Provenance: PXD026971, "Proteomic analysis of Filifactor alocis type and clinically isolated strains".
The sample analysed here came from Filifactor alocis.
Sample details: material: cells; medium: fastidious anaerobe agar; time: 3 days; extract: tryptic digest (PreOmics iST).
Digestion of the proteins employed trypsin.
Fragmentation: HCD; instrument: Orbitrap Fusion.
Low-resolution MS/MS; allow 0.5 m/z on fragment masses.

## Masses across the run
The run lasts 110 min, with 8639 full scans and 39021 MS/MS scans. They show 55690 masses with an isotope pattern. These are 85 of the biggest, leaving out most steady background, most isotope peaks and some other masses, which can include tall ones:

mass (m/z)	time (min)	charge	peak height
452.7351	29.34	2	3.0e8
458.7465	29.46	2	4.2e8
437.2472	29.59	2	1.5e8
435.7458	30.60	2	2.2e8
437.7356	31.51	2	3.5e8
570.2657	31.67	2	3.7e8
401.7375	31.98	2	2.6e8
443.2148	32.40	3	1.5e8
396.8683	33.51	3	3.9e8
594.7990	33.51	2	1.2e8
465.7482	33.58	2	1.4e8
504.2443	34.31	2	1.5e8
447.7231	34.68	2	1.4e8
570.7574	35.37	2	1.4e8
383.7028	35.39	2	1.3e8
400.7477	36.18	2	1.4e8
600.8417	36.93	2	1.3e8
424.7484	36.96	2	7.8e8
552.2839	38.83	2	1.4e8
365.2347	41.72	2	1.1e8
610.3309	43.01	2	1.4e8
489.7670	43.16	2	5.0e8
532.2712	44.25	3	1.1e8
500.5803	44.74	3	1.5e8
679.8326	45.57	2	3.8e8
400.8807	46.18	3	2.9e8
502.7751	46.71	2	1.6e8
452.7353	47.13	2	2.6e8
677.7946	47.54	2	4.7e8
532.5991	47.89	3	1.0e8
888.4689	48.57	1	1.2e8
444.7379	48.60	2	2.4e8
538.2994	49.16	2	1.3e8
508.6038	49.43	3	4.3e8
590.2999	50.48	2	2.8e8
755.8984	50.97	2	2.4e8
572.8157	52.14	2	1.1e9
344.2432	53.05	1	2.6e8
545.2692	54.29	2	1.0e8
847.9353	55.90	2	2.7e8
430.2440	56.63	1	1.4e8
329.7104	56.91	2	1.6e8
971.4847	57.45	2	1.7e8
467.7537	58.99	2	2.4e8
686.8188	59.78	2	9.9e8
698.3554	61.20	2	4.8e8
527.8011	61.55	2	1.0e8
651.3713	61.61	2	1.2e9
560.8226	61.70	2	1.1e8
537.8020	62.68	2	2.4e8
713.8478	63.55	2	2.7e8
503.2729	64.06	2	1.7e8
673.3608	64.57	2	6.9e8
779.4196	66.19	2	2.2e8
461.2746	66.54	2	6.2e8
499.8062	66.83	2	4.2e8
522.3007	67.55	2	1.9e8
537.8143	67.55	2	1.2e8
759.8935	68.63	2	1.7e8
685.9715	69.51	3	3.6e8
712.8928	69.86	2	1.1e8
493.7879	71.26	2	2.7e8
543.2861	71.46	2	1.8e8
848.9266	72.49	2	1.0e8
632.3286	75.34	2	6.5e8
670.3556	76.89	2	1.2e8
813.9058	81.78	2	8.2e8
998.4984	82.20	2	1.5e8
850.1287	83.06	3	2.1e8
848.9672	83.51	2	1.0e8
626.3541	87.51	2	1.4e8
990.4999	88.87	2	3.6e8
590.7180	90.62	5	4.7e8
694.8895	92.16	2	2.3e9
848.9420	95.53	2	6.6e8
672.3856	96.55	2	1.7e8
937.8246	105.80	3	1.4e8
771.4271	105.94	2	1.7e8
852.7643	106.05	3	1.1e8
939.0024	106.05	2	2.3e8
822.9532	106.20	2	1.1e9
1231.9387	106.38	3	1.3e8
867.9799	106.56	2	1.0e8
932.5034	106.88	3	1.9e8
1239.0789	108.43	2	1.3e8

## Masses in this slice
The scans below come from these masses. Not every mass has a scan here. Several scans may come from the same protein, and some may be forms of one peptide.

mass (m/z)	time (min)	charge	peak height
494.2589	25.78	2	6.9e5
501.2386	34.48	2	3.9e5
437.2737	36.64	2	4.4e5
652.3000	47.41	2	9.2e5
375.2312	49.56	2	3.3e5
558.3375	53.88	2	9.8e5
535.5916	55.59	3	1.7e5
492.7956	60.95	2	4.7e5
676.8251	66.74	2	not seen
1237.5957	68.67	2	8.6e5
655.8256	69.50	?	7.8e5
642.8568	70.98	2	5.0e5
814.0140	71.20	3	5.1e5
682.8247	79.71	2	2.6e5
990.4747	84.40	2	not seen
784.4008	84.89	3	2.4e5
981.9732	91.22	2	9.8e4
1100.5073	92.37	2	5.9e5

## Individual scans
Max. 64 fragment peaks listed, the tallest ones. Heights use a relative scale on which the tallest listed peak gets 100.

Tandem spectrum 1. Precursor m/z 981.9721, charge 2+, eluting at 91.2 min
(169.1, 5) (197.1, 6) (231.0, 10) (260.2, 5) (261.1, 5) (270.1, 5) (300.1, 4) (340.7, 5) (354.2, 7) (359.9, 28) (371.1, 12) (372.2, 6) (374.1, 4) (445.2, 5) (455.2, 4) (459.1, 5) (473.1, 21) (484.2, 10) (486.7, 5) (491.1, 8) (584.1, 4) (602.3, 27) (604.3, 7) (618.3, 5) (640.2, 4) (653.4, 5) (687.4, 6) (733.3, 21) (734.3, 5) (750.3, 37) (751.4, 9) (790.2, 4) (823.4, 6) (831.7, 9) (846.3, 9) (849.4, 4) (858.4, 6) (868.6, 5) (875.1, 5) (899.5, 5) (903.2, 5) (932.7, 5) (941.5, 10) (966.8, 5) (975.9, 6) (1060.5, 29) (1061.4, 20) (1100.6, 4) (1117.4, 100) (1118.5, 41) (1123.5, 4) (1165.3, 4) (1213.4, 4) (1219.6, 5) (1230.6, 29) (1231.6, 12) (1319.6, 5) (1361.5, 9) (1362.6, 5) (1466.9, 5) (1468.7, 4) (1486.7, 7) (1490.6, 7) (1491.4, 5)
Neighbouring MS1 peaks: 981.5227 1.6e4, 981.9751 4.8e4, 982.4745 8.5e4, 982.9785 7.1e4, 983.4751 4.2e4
Possible peptides:
  DDEIEMIGPNVPTEYLK [99%]
Marked peaks: b2 231.0 | y2 260.2 | b3 359.9 | a4 445.2 | b4-18 455.2 | b4 473.1 | b5-18 584.1 | b5 602.3 | y5 653.4 | b6 or y6-17 733.3 | y6 750.3 | y6 M+1 751.4 | b7 846.3 | y7 849.4 | b8 903.2 | y9 1060.5 | y9 M+1 1061.4 | y10-17 1100.6 | y10 1117.4 | y10 M+1 1118.5 | b11 1213.4 | y11 1230.6 | y11 M+1 1231.6 | y12 1361.5 | y12 M+1 1362.6 | y13 1490.6 | y13 M+1 1491.4

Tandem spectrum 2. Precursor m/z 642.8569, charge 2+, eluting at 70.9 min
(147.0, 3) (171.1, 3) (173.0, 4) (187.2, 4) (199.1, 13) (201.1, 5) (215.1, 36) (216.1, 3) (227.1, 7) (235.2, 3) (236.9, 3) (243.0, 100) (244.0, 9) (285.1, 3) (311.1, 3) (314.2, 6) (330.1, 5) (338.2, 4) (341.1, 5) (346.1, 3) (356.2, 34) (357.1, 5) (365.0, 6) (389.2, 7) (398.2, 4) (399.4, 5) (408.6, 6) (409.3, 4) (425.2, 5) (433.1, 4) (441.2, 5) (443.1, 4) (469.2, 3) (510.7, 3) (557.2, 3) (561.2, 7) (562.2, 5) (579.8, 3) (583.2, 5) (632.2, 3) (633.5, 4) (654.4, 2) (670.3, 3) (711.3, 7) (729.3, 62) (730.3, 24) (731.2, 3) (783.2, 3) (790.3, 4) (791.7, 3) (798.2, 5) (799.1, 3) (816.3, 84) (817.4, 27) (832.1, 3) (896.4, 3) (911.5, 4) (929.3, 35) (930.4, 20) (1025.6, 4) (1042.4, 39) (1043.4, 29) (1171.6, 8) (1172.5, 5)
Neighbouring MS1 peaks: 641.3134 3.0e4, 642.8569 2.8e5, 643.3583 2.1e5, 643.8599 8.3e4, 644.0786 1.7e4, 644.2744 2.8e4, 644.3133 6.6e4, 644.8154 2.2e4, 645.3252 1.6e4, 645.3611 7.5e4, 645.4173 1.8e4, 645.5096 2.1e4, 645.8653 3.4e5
Possible peptides:
  IELLSPAGDLEK [99%]
Marked peaks: y1 147.0 | a2 215.1 | b2 243.0 | b3-18 338.2 | b3 356.2 | b3 M+1 357.1 | y3 389.2 | y8^2 408.6 | a4 441.2 | b4 469.2 | y5 561.2 | y6 632.2 | y7-18 711.3 | y7 729.3 | y7 M+1 730.3 | y8-18 798.2 | y8-18 M+1 799.1 | y8 816.3 | y8 M+1 817.4 | b9 896.4 | y9-18 911.5 | y9 929.3 | y9 M+1 930.4 | y10 1042.4 | y10 M+1 1043.4 | y11 1171.6 | y11 M+1 1172.5

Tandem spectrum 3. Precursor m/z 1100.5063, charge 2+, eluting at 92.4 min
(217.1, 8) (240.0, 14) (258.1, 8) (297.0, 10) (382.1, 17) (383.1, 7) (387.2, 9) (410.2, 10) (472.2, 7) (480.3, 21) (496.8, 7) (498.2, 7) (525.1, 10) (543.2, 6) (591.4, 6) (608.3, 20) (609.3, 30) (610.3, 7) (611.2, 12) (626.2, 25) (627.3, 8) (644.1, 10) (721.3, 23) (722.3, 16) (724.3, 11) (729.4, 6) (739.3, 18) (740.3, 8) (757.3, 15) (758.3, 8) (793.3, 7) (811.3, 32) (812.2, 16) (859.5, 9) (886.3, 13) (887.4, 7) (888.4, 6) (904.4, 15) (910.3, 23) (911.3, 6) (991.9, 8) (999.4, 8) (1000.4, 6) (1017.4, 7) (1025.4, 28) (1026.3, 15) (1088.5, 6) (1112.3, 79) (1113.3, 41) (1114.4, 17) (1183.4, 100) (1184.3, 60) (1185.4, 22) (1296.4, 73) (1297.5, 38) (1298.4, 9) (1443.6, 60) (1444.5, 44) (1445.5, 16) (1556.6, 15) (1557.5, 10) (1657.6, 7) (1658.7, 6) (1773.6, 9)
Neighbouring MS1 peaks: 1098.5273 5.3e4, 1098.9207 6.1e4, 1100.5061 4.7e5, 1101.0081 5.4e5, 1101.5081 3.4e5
Possible peptides:
  EQGLDTLFLASDVSDESSMR [99%]
Marked peaks: b2-18 240.0 | b2 258.1 | b3-18 297.0 | b4-18 410.2 | y4 480.3 | b5-18 525.1 | b5 543.2 | y5 609.3 | y5 M+1 610.3 | b6-18 626.2 | b6 644.1 | y6 724.3 | a7 729.4 | b7-18 739.3 | b7 757.3 | b7 M+1 758.3 | y7-18 793.3 | y7 811.3 | y7 M+1 812.2 | b8-18 886.3 | b8 904.4 | y8 910.3 | y8 M+1 911.3 | b9-18 999.4 | b9 1017.4 | y9 1025.4 | y9 M+1 1026.3 | b10 1088.5 | y10 1112.3 | y10 M+1 1113.3 | y11 1183.4 | y11 M+1 1184.3 | y12 1296.4 | y12 M+1 1297.5 | y13 1443.6 | y13 M+1 1444.5 | y14 1556.6 | y14 M+1 1557.5 | y15 1657.6 | y15 M+1 1658.7

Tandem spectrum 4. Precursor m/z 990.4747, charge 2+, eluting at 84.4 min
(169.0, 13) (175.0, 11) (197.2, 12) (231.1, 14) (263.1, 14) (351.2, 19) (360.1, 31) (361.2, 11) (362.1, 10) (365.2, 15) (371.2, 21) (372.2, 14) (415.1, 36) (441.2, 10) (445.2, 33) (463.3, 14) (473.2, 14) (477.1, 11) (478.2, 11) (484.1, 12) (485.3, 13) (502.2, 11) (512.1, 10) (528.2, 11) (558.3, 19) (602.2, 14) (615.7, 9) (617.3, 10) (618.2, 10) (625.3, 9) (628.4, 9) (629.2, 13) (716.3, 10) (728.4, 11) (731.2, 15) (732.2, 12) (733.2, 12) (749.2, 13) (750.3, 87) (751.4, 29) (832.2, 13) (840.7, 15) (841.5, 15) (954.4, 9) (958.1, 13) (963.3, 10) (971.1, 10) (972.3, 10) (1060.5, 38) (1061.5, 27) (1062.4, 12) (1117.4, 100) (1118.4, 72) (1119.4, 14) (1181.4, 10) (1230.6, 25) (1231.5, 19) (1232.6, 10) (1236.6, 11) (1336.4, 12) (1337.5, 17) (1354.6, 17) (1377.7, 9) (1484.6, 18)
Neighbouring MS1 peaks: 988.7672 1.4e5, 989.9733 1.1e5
Possible peptides:
  DDEIEM(ox)IGPNVPTEYLK selected as M+1 [99%]
Marked peaks: b2 231.1 | b3 360.1 | b3 M+1 361.2 | a4 445.2 | b4 473.2 | b5 602.2 | b6-18 731.2 | b6 749.2 | y6 750.3 | y6 M+1 751.4 | y8 963.3 | y9 1060.5 | y9 M+1 1061.5 | y10 1117.4 | y10 M+1 1118.4 | y11 1230.6 | y11 M+1 1231.5 | y12 1377.7

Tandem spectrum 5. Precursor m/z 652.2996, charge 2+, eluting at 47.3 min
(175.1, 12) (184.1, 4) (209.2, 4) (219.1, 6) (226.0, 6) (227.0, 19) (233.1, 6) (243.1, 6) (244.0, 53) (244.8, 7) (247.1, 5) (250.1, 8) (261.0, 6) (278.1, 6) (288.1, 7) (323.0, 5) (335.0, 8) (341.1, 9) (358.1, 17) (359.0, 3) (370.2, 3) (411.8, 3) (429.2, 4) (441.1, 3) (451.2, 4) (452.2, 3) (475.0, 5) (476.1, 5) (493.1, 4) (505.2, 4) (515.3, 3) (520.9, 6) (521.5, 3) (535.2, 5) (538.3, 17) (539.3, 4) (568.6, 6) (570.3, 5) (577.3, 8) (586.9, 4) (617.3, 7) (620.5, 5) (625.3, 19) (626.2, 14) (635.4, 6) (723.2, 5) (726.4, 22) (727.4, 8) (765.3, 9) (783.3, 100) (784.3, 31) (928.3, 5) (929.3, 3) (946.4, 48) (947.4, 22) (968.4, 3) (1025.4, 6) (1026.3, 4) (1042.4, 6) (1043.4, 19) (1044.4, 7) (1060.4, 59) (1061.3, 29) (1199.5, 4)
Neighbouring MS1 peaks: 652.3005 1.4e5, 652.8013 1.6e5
Possible peptides:
  DQNYGTSSYIR [99%]
Marked peaks: y1 175.1 | b2-18 226.0 | b2-17 227.0 | b2 244.0 | y2 288.1 | b3-17 341.1 | b3 358.1 | b3 M+1 359.0 | y3 451.2 | a4 493.1 | y4 538.3 | y4 M+1 539.3 | y5 625.3 | y6 726.4 | y6 M+1 727.4 | y7-18 765.3 | y7 783.3 | y7 M+1 784.3 | y8-18 928.3 | y8 946.4 | y8 M+1 947.4 | y9-18 1042.4 | y9-17 1043.4 | y9-17 M+1 1044.4 | y9 1060.4 | y9 M+1 1061.3

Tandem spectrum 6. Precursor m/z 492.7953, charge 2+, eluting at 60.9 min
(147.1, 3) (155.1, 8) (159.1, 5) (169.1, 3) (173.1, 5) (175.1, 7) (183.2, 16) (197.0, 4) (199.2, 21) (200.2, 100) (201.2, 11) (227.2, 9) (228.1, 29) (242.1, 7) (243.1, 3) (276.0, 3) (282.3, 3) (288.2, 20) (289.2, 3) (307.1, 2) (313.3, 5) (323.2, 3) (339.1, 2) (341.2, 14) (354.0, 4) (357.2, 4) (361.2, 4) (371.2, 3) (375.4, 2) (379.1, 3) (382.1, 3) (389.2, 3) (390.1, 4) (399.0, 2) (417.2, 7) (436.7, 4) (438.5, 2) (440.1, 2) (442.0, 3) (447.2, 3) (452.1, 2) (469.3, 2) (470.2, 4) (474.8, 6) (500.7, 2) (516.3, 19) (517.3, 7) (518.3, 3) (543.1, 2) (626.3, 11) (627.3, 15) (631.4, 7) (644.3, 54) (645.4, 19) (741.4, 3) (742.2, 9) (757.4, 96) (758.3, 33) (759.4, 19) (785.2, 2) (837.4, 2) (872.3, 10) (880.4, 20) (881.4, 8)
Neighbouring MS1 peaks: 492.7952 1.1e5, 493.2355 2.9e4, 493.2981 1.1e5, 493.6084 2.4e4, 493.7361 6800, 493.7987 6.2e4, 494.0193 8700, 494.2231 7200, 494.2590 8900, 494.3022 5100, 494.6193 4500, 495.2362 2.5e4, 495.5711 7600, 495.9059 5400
Possible peptides:
  NLIQVEIR [99%]
Marked peaks: y1 175.1 | a2 200.2 | b2 228.1 | y2 288.2 | b3-18 323.2 | b3 341.2 | y3 417.2 | b4-17 452.1 | b4 469.3 | y4 516.3 | y4 M+1 517.3 | y5-18 626.3 | y5-17 627.3 | y5 644.3 | y5 M+1 645.4 | y6 757.4 | y6 M+1 758.3

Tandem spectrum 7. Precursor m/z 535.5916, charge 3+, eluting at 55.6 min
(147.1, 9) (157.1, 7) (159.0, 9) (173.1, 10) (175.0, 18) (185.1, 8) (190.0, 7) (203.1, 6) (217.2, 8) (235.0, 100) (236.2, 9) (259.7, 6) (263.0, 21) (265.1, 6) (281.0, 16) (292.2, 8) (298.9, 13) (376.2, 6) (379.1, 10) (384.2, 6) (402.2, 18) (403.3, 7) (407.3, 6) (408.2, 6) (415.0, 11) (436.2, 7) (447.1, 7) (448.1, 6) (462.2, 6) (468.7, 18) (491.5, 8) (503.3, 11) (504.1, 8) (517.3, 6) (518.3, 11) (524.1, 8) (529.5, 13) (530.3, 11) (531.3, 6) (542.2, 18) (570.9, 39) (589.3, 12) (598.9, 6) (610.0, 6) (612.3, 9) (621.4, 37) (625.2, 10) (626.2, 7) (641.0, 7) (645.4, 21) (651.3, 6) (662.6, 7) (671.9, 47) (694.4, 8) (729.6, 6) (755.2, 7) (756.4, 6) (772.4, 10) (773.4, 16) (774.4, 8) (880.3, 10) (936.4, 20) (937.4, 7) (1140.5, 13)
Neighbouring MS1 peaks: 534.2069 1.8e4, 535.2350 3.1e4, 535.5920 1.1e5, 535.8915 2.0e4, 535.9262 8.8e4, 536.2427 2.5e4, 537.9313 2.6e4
Possible peptides:
  DFTTGFYQDKPTGK [99%]
Marked peaks: y1 147.1 | a2 235.0 | b2 263.0 | y4-18 384.2 | y4 402.2 | y4 M+1 403.3 | b4-18 447.1 | y8^2 468.7 | y5 530.3 | y9^2 542.2 | y10^2 570.9 | y11-18^2 612.3 | y11^2 621.4 | y6 645.4 | y12^2 671.9 | y7 773.4 | y7 M+1 774.4 | y8 936.4 | y8 M+1 937.4 | y10 1140.5

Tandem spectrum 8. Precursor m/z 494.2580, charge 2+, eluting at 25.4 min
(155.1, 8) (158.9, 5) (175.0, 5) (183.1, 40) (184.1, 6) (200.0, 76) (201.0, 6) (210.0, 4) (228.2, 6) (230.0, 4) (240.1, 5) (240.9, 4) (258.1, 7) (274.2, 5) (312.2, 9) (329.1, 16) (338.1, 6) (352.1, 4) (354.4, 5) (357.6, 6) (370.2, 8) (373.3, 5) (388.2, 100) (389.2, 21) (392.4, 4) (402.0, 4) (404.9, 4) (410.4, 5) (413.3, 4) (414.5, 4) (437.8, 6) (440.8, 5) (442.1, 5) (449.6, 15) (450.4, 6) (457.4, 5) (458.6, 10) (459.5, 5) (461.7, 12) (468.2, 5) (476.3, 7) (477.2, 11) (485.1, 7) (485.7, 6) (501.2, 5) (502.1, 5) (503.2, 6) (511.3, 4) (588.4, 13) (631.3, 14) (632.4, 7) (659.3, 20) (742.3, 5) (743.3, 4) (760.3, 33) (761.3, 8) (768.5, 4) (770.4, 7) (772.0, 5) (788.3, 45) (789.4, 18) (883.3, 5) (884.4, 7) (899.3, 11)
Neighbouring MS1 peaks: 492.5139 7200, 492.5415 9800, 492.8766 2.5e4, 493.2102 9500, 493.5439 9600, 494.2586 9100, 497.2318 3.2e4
Possible peptides:
  AQEASIPSGK [99%]
Marked peaks: b2-17 183.1 | b2 200.0 | b3-17 312.2 | b3 329.1 | y4-18 370.2 | y4 388.2 | y4 M+1 389.2 | y9^2 458.6 | y5 501.2 | y6 588.4 | y7 659.3 | y8-18 770.4 | y8 788.3 | y8 M+1 789.4 | y9-17 899.3

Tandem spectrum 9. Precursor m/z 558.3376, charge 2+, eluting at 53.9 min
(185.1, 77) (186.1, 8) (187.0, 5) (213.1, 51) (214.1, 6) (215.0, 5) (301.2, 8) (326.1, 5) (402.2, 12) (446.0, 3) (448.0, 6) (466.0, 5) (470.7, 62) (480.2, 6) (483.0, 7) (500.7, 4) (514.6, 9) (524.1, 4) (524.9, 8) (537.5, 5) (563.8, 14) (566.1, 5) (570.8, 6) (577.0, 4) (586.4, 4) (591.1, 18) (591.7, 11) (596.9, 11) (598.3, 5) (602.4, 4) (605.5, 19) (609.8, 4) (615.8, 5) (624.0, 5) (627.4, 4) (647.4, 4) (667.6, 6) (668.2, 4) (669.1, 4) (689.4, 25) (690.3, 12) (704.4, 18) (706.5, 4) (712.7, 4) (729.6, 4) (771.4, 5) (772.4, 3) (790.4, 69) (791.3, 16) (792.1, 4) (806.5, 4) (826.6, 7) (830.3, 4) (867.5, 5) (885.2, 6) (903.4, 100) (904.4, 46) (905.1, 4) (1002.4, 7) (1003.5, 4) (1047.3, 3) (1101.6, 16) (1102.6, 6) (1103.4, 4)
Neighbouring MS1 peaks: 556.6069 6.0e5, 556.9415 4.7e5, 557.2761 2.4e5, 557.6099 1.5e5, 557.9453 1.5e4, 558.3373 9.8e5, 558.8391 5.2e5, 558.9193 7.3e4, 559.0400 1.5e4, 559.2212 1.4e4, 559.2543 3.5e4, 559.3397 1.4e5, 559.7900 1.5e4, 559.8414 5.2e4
Possible peptides:
  IVITSSITGPK [99%]
Marked peaks: a2 185.1 | b2 213.1 | y3 301.2 | b3 326.1 | y4 402.2 | y6 602.4 | y7 689.4 | y7 M+1 690.3 | y8 790.4 | y8 M+1 791.3 | y9 903.4 | y9 M+1 904.4 | y10 1002.4 | y10 M+1 1003.5

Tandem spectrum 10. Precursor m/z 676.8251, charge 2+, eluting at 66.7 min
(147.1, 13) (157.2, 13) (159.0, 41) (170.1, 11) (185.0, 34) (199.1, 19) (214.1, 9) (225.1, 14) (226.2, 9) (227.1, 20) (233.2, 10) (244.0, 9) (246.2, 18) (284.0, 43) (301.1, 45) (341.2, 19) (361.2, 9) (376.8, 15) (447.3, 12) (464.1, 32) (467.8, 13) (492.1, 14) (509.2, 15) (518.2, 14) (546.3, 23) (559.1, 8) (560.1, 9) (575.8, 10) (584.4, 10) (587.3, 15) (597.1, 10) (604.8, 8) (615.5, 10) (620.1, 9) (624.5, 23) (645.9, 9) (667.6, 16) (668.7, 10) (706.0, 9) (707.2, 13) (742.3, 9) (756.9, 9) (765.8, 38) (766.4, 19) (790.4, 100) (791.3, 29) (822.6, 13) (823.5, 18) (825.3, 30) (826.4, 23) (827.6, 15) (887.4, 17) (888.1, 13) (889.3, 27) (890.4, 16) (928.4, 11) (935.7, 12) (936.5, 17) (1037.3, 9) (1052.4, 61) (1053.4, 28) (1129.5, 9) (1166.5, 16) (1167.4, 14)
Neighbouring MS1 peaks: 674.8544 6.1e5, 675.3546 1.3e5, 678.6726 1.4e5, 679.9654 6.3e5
Possible peptides:
  WNYVLMEQNR [99%]
Marked peaks: b2-17 284.0 | b2 301.1 | b3-17 447.3 | b3 464.1 | y4 546.3 | y6 790.4 | y6 M+1 791.3 | y7 889.3 | y7 M+1 890.4 | b7 936.5 | y8 1052.4 | y8 M+1 1053.4 | y9 1166.5 | y9 M+1 1167.4

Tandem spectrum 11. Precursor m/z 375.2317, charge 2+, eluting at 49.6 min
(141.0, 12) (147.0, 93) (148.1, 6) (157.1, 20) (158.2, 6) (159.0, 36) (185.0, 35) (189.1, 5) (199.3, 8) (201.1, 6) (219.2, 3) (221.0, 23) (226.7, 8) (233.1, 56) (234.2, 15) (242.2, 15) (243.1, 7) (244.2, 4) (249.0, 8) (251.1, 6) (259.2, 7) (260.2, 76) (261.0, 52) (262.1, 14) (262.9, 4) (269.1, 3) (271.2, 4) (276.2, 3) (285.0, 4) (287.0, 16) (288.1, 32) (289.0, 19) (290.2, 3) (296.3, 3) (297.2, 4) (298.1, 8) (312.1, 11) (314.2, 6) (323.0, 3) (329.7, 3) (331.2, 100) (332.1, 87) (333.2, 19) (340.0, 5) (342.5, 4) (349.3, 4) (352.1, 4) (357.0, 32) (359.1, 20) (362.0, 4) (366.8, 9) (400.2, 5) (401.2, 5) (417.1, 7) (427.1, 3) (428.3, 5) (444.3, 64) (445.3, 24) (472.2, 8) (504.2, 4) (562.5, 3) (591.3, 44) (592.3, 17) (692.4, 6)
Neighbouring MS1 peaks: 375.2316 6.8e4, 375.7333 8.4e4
Possible peptides:
  GTFIAIK [99%]
Marked peaks: b2-18 141.0 | y1 147.0 | b2 159.0 | y2-18 242.2 | y2 260.2 | b3-18 288.1 | y3-17 314.2 | y3 331.2 | y4 444.3 | y4 M+1 445.3 | b5-18 472.2 | y5 591.3 | y5 M+1 592.3 | y6 692.4

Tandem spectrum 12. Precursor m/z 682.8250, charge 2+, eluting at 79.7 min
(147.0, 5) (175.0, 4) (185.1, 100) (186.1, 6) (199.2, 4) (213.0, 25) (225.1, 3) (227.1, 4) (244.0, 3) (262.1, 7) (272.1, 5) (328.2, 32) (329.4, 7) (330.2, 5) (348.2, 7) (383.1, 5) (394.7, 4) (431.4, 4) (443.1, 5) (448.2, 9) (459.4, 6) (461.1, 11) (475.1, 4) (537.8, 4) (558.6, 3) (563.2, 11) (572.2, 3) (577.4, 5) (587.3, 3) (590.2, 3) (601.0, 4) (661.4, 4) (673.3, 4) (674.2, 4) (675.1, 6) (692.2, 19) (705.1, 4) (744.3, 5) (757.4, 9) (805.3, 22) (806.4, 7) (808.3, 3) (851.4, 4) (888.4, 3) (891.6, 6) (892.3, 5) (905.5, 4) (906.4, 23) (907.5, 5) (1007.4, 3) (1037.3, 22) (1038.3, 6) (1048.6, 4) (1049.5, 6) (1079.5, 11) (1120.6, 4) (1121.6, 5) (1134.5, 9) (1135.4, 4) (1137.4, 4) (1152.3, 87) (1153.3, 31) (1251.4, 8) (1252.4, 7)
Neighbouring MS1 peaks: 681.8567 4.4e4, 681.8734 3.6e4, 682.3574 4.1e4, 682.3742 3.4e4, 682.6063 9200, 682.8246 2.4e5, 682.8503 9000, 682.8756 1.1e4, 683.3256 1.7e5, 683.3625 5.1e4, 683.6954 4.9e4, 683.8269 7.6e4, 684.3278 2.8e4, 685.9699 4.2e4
Possible peptides:
  LVDMTLEDWDK [99%]
Marked peaks: y1 147.0 | a2 185.1 | b2 213.0 | y2-18 244.0 | y2 262.1 | b3 328.2 | y3 448.2 | b4 459.4 | y4 563.2 | b6 673.3 | y5-17 675.1 | y5 692.2 | y6 805.3 | y6 M+1 806.4 | y7-18 888.4 | y7 906.4 | y7 M+1 907.5 | y8 1037.3 | y8 M+1 1038.3 | y9-18 1134.5 | y9 1152.3 | y9 M+1 1153.3 | y10 1251.4 | y10 M+1 1252.4

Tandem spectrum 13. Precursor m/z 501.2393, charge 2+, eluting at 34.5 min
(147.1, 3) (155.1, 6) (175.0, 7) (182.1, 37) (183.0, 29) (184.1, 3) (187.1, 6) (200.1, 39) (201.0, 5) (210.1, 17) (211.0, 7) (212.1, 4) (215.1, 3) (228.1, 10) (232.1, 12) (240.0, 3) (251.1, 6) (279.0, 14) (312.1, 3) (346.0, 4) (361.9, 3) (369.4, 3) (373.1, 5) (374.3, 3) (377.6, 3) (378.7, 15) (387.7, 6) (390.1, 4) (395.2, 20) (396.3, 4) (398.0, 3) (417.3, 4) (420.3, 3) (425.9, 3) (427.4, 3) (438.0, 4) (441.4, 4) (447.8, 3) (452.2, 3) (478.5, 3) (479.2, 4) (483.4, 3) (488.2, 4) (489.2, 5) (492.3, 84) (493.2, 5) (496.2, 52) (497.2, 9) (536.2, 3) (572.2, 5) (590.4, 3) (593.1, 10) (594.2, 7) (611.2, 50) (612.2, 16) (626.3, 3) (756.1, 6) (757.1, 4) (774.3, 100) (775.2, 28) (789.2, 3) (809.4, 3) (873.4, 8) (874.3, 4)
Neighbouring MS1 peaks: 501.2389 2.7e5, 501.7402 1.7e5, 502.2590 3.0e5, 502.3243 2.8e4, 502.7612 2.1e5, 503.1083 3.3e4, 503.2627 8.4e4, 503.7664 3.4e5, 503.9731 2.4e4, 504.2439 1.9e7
Possible peptides:
  QVYDTYGR [99%]
Marked peaks: y1 175.0 | a2 200.1 | b2-18 210.1 | y2-17 215.1 | b2 228.1 | y2 232.1 | b3-18 373.1 | y6-18^2 378.7 | y3 395.2 | y3 M+1 396.3 | y4-17 479.2 | b4-18 488.2 | b4-17 489.2 | prec-18^2 492.3 | y4 496.2 | y4 M+1 497.2 | y5-18 593.1 | y5 611.2 | y5 M+1 612.2 | y6 774.3 | y6 M+1 775.2 | b7-18 809.4 | y7 873.4 | y7 M+1 874.3

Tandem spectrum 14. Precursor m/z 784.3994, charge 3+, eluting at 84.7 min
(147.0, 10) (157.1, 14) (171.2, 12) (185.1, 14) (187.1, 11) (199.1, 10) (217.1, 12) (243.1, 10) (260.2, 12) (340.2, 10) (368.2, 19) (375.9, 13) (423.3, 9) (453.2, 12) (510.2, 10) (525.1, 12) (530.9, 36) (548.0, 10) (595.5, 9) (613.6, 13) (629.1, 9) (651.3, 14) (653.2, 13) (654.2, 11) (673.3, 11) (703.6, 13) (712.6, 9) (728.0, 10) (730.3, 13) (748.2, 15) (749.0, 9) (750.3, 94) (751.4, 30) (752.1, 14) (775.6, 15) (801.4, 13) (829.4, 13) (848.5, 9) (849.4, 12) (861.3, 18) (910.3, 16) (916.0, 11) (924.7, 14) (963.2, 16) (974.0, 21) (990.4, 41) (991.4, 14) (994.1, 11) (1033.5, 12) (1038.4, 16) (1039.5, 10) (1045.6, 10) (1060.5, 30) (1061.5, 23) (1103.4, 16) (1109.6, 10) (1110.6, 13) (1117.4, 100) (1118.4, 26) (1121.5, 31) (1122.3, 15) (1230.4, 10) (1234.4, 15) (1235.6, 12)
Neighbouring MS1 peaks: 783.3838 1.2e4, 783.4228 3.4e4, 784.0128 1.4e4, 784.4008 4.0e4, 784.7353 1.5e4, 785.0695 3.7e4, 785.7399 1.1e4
Compared with scan 1, this peptide measures about 388.25 Da heavier. Shared peaks include that scan's y2, y5, y6, y7, y9 and y10. Moved by the same mass: scan 1's b4 to 861.3 (b7 here), b5 to 990.4 (b8 here), b7 to 1234.4 (b10 here).
Possible peptides:
  LFKDDEIEMIGPNVPTEYLK [99%]
Marked peaks: y1 147.0 | y2-17 or b2-18 243.1 | y2 260.2 | y6^2 375.9 | y3 423.3 | y9^2 530.9 | y5 653.2 | y6 750.3 | y6 M+1 751.4 | b14^2 801.4 | y7 849.4 | b7 861.3 | y16^2 924.7 | b8 990.4 | b8 M+1 991.4 | y9 1060.5 | y9 M+1 1061.5 | b9-18 or b19^2 1103.4 | y10 1117.4 | y10 M+1 1118.4 | b9 1121.5 | b9 M+1 1122.3 | b10 1234.4 | b10 M+1 1235.6

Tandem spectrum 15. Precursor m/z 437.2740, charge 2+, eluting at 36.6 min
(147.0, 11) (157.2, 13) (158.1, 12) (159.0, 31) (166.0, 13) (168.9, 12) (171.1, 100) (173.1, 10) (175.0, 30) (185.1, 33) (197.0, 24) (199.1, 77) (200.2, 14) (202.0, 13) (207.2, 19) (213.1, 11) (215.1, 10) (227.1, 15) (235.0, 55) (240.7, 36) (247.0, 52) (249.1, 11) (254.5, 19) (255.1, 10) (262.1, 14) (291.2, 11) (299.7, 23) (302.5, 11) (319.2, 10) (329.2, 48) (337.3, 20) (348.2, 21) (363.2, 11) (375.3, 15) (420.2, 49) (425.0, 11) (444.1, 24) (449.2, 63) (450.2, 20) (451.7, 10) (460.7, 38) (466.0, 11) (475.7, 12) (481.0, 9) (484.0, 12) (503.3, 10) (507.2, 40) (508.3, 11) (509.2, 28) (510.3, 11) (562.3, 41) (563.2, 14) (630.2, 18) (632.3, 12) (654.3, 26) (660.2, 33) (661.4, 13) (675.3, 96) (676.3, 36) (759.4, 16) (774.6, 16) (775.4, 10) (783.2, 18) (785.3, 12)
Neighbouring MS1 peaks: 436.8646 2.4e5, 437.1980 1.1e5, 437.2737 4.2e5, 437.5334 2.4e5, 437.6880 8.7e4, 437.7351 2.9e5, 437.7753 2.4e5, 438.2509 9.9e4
Possible peptides:
  VVIITGGSK [95%]
Marked peaks: y1 147.0 | a2 171.1 | b2 199.1 | y3 291.2 | y4 348.2 | y5 449.2 | y5 M+1 450.2 | y6 562.3 | y6 M+1 563.2 | y7 675.3 | y7 M+1 676.3 | y8 774.6 | y8 M+1 775.4

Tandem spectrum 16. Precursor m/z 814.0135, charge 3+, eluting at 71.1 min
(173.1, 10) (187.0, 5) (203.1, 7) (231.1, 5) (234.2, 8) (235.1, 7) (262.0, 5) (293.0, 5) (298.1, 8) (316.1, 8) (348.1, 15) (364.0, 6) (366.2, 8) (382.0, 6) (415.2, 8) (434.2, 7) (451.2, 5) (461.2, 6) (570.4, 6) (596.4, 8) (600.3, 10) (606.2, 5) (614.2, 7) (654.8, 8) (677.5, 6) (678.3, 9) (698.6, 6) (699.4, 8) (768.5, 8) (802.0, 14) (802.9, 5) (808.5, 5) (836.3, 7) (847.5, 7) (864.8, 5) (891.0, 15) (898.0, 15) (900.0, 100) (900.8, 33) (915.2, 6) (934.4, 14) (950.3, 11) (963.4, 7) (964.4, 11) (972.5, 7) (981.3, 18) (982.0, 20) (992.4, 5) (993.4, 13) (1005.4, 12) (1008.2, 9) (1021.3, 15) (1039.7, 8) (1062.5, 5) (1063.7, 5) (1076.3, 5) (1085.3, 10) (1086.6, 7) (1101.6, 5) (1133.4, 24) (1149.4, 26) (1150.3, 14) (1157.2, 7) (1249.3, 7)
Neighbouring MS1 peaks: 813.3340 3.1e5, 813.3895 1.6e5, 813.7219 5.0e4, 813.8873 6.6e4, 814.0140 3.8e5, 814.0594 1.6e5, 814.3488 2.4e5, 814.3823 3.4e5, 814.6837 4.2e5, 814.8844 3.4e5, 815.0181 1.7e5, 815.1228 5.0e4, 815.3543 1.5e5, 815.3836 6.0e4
Possible peptides:
  EGEYYPVEEDEHGTYFFNSK [90%]
Marked peaks: b2 187.0 | y2 234.2 | b3-18 298.1 | b3 316.1 | y3 348.1 | b4-18 461.2 | y15^3 600.3 | y13^2 802.0 | b15-18^2 or y15-18^2 891.0 | y15^2 or b15^2 900.0 | y8 963.4 | b16-18^2 964.4 | y16^2 981.3

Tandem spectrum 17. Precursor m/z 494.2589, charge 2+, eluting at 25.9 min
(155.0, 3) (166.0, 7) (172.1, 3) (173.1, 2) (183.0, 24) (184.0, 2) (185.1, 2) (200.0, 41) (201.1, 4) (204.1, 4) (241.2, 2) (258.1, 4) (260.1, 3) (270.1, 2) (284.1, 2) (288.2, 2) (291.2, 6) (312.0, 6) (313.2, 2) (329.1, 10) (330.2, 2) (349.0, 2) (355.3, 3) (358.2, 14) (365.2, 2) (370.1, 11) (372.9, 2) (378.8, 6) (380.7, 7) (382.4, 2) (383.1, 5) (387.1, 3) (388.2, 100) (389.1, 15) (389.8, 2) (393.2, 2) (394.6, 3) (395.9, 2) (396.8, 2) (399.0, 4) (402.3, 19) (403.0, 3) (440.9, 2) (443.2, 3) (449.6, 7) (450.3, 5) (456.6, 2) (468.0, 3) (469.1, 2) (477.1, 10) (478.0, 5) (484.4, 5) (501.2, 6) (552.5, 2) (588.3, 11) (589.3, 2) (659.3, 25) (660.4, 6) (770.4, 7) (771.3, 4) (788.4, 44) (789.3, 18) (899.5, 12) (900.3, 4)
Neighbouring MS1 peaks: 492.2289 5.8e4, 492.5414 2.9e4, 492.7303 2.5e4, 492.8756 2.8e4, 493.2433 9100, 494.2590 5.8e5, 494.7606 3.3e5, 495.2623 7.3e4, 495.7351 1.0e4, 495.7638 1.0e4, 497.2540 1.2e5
Same precursor as scan 8 and at about the same time. The peaks in common include that scan's b2, b3, y4, y5, y6, y7 and y8.
Possible peptides:
  AQEASIPSGK [99%]
Marked peaks: a2 172.1 | b2-17 183.0 | b2 200.0 | y2 204.1 | y3 291.2 | b3-17 312.0 | b3 329.1 | y4-18 370.1 | b4-17 383.1 | y4 388.2 | y4 M+1 389.1 | y5 501.2 | y6 588.3 | y6 M+1 589.3 | y7 659.3 | y7 M+1 660.4 | y8-18 770.4 | y8 788.4 | y8 M+1 789.3 | y9-17 899.5 | y9-17 M+1 900.3

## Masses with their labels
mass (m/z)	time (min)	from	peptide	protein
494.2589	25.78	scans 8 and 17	AQEASIPSGK	3-oxoacyl-[acyl-carrier-protein] reductase (D6GQC9)
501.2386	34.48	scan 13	QVYDTYGR	3-oxoacyl-[acyl-carrier-protein] reductase (D6GQC9)
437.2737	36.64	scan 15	VVIITGGSK	3-oxoacyl-[acyl-carrier-protein] reductase (D6GQC9)
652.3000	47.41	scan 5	DQNYGTSSYIR	Peptidase, U32 family (D6GSE6)
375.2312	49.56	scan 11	GTFIAIK	3-oxoacyl-[acyl-carrier-protein] reductase (D6GQC9)
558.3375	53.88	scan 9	IVITSSITGPK	3-oxoacyl-[acyl-carrier-protein] reductase (D6GQC9)
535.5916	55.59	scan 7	DFTTGFYQDKPTGK	Peptidase, U32 family (D6GSE6)
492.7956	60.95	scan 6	NLIQVEIR	Peptidase, U32 family (D6GSE6)
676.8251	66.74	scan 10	WNYVLMEQNR	Peptidase, U32 family (D6GSE6)
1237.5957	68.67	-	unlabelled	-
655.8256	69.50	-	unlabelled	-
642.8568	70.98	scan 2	IELLSPAGDLEK	Peptidase, U32 family (D6GSE6)
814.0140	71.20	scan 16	EGEYYPVEEDEHGTYFFNSK	Peptidase, U32 family (D6GSE6)
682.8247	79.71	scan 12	LVDMTLEDWDK	3-oxoacyl-[acyl-carrier-protein] reductase (D6GQC9)
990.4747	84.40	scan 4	DDEIEM(ox)IGPNVPTEYLK selected as M+1	Peptidase, U32 family (D6GSE6)
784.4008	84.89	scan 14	LFKDDEIEMIGPNVPTEYLK	Peptidase, U32 family (D6GSE6)
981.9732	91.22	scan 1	DDEIEMIGPNVPTEYLK	Peptidase, U32 family (D6GSE6)
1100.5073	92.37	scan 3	EQGLDTLFLASDVSDESSMR	3-oxoacyl-[acyl-carrier-protein] reductase (D6GQC9)

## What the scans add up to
- Scans 1, 2, 4, 5, 6, 7, 10, 14 and 16: 8 peptides of Peptidase, U32 family (HMPREF0389_00504, D6GSE6). These scans cover residues 4-15, 200-229, 298-322, 338-345 and 348-367 of its 413 residues.
- Scans 3, 8, 9, 11, 12, 13, 15 and 17: 7 peptides of 3-oxoacyl-[acyl-carrier-protein] reductase (HMPREF0389_00904, D6GQC9). These scans cover residues 5-13, 49-68, 73-80, 96-106, 114-120, 134-144 and 202-211 of its 254 residues.